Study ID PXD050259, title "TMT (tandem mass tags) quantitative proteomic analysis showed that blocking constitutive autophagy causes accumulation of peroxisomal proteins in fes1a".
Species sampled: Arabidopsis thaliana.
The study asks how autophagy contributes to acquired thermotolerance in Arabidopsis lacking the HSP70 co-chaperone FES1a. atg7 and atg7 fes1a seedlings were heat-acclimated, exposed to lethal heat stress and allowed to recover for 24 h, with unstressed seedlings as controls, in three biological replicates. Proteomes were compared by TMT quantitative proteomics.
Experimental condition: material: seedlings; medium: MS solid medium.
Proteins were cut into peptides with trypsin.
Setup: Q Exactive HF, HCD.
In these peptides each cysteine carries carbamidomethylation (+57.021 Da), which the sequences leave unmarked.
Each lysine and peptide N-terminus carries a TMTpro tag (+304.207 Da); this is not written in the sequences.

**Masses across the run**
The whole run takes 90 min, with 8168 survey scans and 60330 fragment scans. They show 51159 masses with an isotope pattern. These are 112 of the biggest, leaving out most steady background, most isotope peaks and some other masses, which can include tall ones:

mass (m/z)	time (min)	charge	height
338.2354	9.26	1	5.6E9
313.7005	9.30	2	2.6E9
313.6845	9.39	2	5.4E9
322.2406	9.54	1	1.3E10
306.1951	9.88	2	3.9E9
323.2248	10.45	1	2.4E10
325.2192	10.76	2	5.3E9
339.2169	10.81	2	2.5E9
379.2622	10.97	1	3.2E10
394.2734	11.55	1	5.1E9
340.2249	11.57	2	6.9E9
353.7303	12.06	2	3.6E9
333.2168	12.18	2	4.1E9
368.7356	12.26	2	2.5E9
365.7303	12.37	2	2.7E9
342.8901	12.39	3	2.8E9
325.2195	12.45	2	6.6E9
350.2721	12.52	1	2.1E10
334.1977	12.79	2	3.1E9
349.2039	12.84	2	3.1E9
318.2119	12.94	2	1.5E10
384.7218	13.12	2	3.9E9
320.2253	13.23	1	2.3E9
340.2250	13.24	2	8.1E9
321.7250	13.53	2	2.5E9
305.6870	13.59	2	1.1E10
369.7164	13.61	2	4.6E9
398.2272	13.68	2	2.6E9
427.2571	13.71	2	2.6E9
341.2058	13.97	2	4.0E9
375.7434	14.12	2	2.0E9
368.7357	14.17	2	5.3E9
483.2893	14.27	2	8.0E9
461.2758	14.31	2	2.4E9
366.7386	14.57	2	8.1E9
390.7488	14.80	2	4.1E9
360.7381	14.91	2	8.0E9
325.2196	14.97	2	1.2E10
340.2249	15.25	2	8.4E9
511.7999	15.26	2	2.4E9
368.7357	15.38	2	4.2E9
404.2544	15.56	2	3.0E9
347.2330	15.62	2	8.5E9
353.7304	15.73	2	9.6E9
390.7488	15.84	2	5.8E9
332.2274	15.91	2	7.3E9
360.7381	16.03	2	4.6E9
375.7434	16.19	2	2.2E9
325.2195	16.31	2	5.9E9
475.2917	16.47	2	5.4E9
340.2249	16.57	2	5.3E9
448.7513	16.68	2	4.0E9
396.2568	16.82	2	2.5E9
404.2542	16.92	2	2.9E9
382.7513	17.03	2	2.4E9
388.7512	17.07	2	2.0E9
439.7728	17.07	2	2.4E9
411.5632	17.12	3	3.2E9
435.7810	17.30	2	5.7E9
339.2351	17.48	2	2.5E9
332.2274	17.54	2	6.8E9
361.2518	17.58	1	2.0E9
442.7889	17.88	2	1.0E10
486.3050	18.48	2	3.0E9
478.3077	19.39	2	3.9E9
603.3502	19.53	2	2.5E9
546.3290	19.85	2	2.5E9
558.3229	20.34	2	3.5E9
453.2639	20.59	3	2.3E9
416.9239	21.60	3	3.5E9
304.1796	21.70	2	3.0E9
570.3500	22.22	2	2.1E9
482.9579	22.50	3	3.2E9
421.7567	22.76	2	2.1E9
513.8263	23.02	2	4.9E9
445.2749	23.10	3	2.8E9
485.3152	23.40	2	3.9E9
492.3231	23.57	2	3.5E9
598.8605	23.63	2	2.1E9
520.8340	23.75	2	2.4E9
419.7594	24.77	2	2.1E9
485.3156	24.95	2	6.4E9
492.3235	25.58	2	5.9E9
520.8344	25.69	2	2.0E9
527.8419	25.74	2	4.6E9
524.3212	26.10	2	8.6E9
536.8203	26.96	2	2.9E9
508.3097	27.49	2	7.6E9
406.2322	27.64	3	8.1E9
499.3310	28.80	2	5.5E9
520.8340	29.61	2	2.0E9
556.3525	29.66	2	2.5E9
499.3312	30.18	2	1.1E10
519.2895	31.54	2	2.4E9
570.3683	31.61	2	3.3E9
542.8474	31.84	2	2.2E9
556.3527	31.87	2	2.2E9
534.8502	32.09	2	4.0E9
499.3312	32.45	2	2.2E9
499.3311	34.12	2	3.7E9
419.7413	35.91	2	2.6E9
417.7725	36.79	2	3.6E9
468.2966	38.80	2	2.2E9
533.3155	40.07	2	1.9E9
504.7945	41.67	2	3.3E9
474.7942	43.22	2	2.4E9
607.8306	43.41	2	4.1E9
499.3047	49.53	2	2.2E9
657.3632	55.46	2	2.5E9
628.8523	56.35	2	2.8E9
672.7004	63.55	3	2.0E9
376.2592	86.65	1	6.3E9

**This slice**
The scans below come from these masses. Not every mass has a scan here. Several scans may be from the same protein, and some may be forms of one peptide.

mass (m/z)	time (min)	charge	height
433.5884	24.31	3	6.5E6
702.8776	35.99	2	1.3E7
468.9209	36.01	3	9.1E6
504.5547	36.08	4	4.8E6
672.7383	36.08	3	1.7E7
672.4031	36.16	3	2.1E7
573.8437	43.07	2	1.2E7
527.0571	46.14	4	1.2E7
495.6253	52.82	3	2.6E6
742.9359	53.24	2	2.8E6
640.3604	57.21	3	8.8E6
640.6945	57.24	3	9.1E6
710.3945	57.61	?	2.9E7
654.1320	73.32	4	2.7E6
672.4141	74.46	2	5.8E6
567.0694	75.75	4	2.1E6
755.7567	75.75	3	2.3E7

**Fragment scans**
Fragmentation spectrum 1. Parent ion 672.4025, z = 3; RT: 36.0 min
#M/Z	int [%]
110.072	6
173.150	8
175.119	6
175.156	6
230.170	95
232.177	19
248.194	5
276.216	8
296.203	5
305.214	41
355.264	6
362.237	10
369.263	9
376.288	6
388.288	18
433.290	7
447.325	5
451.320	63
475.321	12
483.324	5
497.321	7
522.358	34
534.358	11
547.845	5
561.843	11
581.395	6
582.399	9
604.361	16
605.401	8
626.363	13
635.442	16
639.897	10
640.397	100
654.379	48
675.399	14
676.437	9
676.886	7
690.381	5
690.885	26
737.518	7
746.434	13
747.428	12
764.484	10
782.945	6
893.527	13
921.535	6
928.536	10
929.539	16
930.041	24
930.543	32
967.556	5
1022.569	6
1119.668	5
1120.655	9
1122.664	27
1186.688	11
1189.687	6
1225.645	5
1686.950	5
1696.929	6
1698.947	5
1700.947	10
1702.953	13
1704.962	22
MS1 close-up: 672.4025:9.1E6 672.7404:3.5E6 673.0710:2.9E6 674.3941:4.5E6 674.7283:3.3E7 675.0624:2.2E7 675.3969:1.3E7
ID: KQQEEELAK
How sure: 99%
Marked peaks: 305.214: cleaved tag, 369.263: b1^2, 433.290: b2^2, 451.320: y1, 497.321: b3^2, 522.358: y2, 561.843: b4^2, 626.363: b5^2, 635.442: y3, 690.885: b6^2, 737.518: b1, 747.428: b7^2, 764.484: y4, 782.945: b8^2, 893.527: y5, 1022.569: y6

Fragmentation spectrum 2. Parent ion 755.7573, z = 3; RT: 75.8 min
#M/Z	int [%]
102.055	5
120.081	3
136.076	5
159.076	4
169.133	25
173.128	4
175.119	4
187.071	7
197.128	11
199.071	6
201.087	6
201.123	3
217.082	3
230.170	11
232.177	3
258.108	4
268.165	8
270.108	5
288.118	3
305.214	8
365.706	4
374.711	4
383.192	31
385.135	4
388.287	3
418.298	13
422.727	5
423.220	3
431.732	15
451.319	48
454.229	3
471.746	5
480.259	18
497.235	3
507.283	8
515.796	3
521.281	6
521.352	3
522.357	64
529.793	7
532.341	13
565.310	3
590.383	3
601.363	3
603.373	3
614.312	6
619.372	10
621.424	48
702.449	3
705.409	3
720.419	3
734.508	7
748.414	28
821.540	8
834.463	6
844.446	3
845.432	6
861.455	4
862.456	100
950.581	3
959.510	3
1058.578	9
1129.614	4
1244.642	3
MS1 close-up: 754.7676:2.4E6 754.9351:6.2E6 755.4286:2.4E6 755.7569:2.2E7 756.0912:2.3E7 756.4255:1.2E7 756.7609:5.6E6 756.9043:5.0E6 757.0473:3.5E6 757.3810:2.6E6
ID: LNSENPVADAESIVAK
How sure: 99%
Marked peaks: 102.055: imm E, 159.076: internal AD-28, 169.133: internal PV-28, 173.128: internal SI-28, 187.071: internal AD, 197.128: internal PV, 199.071: internal SE-18, 201.087: internal AE, 201.123: internal SI, 217.082: internal SE, 258.108: internal ADA, 268.165: internal PVA, 270.108: internal AES-18, 288.118: internal AES, 305.214: cleaved tag, 383.192: internal PVAD, 418.298: b1, 451.319: y1, 454.229: internal PVADA, 522.357: y2, 532.341: b2, 601.363: b3-18, 619.372: b3, 621.424: y3, 720.419: a4, 734.508: y4, 748.414: b4, 821.540: y5, 834.463: a5, 844.446: b5-18, 845.432: b5-17, 862.456: b5, 950.581: y6, 959.510: b6, 1058.578: b7, 1129.614: b8, 1244.642: b9

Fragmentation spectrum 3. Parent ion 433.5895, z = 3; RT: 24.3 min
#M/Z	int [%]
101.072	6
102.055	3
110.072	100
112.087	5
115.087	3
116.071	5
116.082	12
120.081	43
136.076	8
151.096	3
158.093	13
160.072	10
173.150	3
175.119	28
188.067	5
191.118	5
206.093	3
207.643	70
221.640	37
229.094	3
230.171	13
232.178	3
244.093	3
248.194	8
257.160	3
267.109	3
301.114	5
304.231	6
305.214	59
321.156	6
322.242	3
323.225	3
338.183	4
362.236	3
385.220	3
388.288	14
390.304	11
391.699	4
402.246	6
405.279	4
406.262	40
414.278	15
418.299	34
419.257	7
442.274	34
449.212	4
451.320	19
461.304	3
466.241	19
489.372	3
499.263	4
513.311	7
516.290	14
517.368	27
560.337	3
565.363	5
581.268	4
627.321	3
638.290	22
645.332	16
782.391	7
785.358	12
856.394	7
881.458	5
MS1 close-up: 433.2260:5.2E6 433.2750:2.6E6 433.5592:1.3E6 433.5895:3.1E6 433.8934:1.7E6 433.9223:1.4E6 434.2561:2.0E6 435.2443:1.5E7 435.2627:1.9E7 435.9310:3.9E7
ID: IVHENGGIR
How sure: 99%
Marked peaks: 102.055: imm E, 110.072: imm H, 112.087: imm R-17, 158.093: y1-17, 175.119: y1, 229.094: internal NGG, 301.114: internal ENG, 305.214: cleaved tag, 385.220: y4-17, 390.304: a1, 391.699: y7^2, 402.246: y4, 418.299: b1, 489.372: a2, 499.263: y5-17, 516.290: y5, 517.368: b2, 627.321: y6-18, 645.332: y6, 782.391: y7, 881.458: y8

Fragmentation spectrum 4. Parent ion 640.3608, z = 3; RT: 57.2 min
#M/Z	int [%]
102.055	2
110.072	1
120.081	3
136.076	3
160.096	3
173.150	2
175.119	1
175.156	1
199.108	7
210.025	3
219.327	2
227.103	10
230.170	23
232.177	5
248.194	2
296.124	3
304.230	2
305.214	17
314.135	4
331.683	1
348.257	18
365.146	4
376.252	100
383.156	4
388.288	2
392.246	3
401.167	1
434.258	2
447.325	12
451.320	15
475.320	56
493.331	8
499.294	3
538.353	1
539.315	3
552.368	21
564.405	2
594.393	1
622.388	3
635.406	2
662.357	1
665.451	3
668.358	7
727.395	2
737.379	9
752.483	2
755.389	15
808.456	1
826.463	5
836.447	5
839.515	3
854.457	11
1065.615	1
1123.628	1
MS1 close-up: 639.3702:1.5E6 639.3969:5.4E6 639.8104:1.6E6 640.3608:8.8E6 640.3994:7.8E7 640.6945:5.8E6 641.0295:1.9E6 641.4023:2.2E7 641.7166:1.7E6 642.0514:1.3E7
ID: SFESVPESSITK
How sure: 99%
Marked peaks: 102.055: imm E, 120.081: imm F, 296.124: internal PES-18, 305.214: cleaved tag, 314.135: internal PES, 392.246: b1, 401.167: internal PESS, 451.320: y1, 539.315: b2, 552.368: y2, 665.451: y3, 668.358: b3, 727.395: a4, 737.379: b4-18, 752.483: y4, 755.389: b4, 826.463: a5, 836.447: b5-18, 839.515: y5, 854.457: b5, 1065.615: y7

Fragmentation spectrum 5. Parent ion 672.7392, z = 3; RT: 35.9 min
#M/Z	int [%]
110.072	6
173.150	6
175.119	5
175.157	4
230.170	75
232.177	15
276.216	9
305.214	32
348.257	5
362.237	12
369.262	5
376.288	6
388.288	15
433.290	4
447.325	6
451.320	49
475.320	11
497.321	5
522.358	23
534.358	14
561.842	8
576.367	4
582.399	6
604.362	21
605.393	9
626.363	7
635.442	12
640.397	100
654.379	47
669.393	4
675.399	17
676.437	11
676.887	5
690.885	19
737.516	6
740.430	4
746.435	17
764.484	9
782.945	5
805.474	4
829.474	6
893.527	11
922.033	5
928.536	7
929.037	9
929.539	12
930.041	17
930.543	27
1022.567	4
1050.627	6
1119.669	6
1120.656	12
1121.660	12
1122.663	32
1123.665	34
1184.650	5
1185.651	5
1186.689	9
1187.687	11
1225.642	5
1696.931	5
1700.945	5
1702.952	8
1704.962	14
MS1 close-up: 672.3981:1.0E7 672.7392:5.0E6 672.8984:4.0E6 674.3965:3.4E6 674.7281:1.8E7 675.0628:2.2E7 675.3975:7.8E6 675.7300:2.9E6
ID: KQQEEELAK via the M+1 peak
How sure: 99%
Marked peaks: 305.214: cleaved tag, 369.262: b1^2, 433.290: b2^2, 451.320: y1, 497.321: b3^2, 522.358: y2, 561.842: b4^2, 626.363: b5^2, 635.442: y3, 690.885: b6^2, 737.516: b1, 764.484: y4, 782.945: b8^2, 893.527: y5, 1022.567: y6

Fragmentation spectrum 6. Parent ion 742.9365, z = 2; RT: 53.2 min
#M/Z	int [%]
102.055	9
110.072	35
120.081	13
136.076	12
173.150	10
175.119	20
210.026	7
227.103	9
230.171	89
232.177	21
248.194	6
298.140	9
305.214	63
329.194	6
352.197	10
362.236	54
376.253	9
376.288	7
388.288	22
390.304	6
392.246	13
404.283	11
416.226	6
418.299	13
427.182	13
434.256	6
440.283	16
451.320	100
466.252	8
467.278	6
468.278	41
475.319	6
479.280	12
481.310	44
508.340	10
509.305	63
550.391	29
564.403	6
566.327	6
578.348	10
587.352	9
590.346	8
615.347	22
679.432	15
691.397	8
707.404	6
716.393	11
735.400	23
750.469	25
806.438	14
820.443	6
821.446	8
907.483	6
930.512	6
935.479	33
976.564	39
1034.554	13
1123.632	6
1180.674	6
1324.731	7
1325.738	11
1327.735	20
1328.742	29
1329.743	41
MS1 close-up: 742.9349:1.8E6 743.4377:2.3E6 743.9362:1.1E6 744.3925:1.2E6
ID: GFPEAEVK
How sure: 99%
Marked peaks: 102.055: imm E, 120.081: imm F, 298.140: internal PEA, 305.214: cleaved tag, 362.236: b1, 427.182: internal PEAE, 451.320: y1, 481.310: a2, 509.305: b2, 550.391: y2, 679.432: y3, 707.404: a4, 735.400: b4, 750.469: y4, 806.438: b5, 907.483: a6, 935.479: b6, 976.564: y6, 1034.554: b7, 1123.632: y7

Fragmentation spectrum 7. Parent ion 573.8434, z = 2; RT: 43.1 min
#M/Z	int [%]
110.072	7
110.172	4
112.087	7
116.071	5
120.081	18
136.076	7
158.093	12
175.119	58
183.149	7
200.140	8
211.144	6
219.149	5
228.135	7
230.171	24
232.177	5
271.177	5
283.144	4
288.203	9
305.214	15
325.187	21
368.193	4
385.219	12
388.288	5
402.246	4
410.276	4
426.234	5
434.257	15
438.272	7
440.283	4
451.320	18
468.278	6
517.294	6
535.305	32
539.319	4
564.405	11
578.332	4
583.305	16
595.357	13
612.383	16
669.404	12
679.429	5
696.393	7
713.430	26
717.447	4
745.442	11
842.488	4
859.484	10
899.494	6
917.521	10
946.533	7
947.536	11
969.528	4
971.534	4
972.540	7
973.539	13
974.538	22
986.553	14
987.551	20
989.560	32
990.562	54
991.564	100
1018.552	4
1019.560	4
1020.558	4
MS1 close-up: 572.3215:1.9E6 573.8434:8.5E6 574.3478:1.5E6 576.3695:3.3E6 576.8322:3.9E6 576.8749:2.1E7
ID: ETPLNIR
How sure: 98%
Marked peaks: 112.087: imm R-17, 158.093: y1-17, 175.119: y1, 271.177: y2-17, 288.203: y2, 305.214: cleaved tag, 325.187: internal PLN, 385.219: y3-17, 402.246: y3, 426.234: internal TPLN, 434.257: b1, 438.272: internal PLNI, 517.294: b2-18, 535.305: b2, 595.357: y5-17, 612.383: y5, 713.430: y6, 717.447: a4, 745.442: b4, 859.484: b5

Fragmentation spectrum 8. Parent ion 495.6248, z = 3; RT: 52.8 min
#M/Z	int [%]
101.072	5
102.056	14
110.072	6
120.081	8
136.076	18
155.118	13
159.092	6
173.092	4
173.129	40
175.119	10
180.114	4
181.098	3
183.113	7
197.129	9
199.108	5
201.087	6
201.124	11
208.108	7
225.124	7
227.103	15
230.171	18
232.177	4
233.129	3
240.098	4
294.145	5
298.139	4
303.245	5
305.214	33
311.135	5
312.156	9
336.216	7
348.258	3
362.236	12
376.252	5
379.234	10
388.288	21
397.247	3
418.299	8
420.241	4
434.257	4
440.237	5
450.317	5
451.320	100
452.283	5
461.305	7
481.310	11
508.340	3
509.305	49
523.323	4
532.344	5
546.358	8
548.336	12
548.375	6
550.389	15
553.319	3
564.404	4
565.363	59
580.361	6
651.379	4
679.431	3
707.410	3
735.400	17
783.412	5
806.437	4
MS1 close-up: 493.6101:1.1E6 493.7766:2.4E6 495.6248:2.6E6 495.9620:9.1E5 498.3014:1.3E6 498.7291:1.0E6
Same neutral mass as scan 6, in a different charge state and at about the same time. Recurring here: that scan's b1, b2, b4, b5, y1, y2 and y3.
ID: GFPEAEVK
How sure: 99%
Marked peaks: 102.056: imm E, 120.081: imm F, 298.139: internal PEA, 305.214: cleaved tag, 362.236: b1, 451.320: y1, 481.310: a2, 509.305: b2, 550.389: y2, 553.319: y7-18^2, 679.431: y3, 707.410: a4, 735.400: b4, 806.437: b5

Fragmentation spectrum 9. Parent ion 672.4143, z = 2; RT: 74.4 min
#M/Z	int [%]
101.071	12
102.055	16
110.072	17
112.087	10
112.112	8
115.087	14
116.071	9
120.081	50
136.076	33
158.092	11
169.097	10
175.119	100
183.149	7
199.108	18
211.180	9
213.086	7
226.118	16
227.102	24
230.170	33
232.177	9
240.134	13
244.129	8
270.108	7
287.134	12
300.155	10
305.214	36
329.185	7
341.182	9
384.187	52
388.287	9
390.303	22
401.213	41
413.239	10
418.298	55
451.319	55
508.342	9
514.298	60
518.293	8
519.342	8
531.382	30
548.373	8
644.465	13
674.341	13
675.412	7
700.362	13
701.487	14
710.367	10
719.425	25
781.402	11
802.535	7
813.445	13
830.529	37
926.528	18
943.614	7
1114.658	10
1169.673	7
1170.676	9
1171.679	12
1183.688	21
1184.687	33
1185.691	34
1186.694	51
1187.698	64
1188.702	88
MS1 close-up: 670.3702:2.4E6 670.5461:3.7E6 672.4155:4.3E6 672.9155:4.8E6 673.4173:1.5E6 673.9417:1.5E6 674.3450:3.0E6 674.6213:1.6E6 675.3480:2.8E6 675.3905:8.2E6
ID: LLLGEIPER
How sure: 99%
Marked peaks: 102.055: imm E, 112.087: imm R-17, 158.092: y1-17, 175.119: y1, 287.134: y2-17, 300.155: internal LGE, 305.214: cleaved tag, 384.187: y3-17, 390.303: a1, 401.213: y3, 413.239: internal LLGE, 418.298: b1, 514.298: y4, 531.382: b2, 644.465: b3, 700.362: y6, 701.487: b4, 802.535: a5, 813.445: y7, 830.529: b5, 926.528: y8, 943.614: b6

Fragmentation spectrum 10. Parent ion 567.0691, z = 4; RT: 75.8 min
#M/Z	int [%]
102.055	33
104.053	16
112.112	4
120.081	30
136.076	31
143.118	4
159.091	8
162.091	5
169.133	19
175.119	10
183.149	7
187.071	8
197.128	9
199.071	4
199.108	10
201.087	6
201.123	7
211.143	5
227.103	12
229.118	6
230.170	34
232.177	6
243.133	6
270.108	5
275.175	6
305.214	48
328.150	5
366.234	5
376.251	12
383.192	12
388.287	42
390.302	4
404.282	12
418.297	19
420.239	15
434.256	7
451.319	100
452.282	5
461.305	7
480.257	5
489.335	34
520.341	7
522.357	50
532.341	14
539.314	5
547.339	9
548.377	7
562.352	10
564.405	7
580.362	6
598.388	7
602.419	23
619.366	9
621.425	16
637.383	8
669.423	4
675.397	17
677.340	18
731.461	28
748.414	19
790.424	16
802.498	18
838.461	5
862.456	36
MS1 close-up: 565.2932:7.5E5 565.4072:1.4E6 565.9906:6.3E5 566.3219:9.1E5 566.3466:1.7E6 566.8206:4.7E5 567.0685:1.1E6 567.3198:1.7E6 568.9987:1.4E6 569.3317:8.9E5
Same neutral mass as scan 2, in a different charge state and at about the same time. The peaks in common include that scan's b1, b2, b3, b4, b5, y1, y2 and y3.
ID: LNSENPVADAESIVAK
How sure: 99%
Marked peaks: 102.055: imm E, 305.214: cleaved tag, 383.192: internal PVAD, 390.302: a1, 418.297: b1, 451.319: y1, 522.357: y2, 532.341: b2, 619.366: b3, 621.425: y3, 748.414: b4, 862.456: b5

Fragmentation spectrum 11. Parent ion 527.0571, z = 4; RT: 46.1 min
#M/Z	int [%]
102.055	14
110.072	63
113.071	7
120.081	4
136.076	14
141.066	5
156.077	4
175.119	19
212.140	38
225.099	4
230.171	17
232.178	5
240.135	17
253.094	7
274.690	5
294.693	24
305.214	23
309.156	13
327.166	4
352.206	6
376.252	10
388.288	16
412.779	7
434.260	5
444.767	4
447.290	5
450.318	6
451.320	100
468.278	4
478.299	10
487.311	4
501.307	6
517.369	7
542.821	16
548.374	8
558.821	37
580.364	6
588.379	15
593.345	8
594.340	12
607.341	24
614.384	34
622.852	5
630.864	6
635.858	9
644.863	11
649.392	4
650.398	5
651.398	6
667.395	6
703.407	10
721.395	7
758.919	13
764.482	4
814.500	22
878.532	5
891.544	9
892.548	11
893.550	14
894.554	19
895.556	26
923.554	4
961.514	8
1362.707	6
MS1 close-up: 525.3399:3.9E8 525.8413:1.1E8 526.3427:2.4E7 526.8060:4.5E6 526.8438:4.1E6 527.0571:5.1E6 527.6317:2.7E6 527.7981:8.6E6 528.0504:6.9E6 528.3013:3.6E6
ID: AIRDGAIDATIDHK via the M+1 peak
How sure: 99%
Marked peaks: 110.072: imm H, 294.693: y2^2, 305.214: cleaved tag, 352.206: y3^2, 376.252: b1, 444.767: b6^2, 451.320: y1, 501.307: b7^2, 558.821: b8^2, 588.379: y2, 594.340: b9^2, 635.858: b10-18^2, 644.863: b10^2, 703.407: y3, 758.919: b12^2

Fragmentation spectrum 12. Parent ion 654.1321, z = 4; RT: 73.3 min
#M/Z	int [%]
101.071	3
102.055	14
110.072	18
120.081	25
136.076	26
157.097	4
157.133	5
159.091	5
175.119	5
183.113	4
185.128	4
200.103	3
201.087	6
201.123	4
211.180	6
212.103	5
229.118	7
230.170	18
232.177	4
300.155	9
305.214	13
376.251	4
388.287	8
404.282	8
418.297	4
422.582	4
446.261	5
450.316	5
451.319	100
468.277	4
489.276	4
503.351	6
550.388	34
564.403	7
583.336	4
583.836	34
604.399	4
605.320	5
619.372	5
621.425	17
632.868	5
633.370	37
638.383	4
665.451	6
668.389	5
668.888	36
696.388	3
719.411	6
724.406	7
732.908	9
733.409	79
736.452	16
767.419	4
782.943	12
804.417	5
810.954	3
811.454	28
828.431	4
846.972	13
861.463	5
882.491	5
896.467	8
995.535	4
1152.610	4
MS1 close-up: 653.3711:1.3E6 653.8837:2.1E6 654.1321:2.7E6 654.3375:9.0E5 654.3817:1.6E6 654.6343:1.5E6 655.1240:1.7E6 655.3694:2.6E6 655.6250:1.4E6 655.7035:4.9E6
ID: KENGEVAEVGAALDAVK via the M+1 peak
How sure: 99%
Marked peaks: 102.055: imm E, 157.097: internal VG, 157.133: internal AL-28, 185.128: internal AL, 200.103: internal GAA, 201.087: internal AE, 201.123: internal EV-28, 229.118: internal EV, 300.155: internal EVA, 305.214: cleaved tag, 451.319: y1, 550.388: y2, 583.836: b5^2, 604.399: y3-17, 621.425: y3, 633.370: b6^2, 668.888: b7^2, 724.406: b8-18^2, 733.409: b8^2, 736.452: y4, 782.943: b9^2, 811.454: b10^2, 846.972: b11^2, 882.491: b12^2

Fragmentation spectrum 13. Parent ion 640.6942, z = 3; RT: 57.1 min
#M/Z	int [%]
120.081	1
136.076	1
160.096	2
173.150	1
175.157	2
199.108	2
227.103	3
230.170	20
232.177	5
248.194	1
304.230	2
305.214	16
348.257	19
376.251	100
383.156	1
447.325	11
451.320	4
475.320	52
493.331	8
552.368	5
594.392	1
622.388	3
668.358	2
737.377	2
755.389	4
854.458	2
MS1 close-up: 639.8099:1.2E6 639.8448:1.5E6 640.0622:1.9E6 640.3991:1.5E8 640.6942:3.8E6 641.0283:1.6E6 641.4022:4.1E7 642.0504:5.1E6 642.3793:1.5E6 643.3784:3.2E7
ID: SFESVPESSITK via the M+1 peak
How sure: 90%
Marked peaks: 120.081: imm F, 305.214: cleaved tag, 451.320: y1, 552.368: y2, 668.358: b3, 737.377: b4-18, 755.389: b4, 854.458: b5

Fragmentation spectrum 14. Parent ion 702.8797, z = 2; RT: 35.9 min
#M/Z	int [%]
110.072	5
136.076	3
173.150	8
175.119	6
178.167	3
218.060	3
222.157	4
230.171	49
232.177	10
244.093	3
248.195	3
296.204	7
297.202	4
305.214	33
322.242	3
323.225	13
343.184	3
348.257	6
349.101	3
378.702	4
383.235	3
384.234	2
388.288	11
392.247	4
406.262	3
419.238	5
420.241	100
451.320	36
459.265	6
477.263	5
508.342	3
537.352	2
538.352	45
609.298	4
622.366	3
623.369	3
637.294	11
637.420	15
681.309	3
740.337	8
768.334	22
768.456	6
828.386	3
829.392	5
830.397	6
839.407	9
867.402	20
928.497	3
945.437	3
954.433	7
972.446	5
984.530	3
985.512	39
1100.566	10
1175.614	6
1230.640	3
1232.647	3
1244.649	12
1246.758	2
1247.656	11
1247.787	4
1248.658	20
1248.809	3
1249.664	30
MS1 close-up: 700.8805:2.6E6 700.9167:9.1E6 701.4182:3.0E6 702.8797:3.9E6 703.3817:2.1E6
ID: N[Deamidated]GCMVSK
How sure: 99%
Marked peaks: 218.060: internal GC, 305.214: cleaved tag, 349.101: internal GCM, 392.247: a1, 420.241: b1, 451.320: y1, 477.263: b2, 538.352: y2, 609.298: a3, 637.294: b3, 637.420: y3, 740.337: a4, 768.334: b4, 768.456: y4, 839.407: a5, 867.402: b5, 928.497: y5, 954.433: b6, 985.512: y6

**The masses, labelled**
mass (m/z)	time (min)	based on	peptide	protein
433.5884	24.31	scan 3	IVHENGGIR	FTSHI5
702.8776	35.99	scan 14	N[Deamidated]GCMVSK	RPN3A (or a close relative)
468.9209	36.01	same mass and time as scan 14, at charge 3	N[Deamidated]GCMVSK	RPN3A (or a close relative)
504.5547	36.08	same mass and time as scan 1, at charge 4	KQQEEELAK	RPN3A (or a close relative)
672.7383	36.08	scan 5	KQQEEELAK via the M+1 peak	RPN3A (or a close relative)
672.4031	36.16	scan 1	KQQEEELAK	RPN3A (or a close relative)
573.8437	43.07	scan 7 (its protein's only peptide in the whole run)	ETPLNIR	APF1 (rests on one peptide)
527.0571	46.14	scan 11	AIRDGAIDATIDHK via the M+1 peak	RPN3A (or a close relative)
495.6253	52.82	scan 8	GFPEAEVK	FTSHI5
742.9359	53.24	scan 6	GFPEAEVK	FTSHI5
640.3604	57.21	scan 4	SFESVPESSITK	FTSHI5
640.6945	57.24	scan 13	SFESVPESSITK via the M+1 peak	FTSHI5
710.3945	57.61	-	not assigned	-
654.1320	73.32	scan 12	KENGEVAEVGAALDAVK via the M+1 peak	FTSHI5
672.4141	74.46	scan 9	LLLGEIPER	RPN3A (or a close relative)
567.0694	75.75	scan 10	LNSENPVADAESIVAK	RPN3A
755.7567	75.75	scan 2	LNSENPVADAESIVAK	RPN3A

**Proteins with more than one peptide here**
- Scans 1, 2, 5, 9, 10, 11 and 14: 5 peptides of 26S proteasome non-ATPase regulatory subunit 3 homolog A (RPN3A, Q9LNU4). These scans cover residues 290-298, 381-417 and 470-478 of its 488 residues. 4 of the peptides could also come from a close relative.
- Scans 3, 4, 6, 8, 12 and 13: 4 peptides of Probable inactive ATP-dependent zinc metalloprotease FTSHI 5, chloroplastic (FTSHI5, F4J3N2). These scans cover residues 190-206, 329-340, 430-437 and 1276-1284 of its 1320 residues.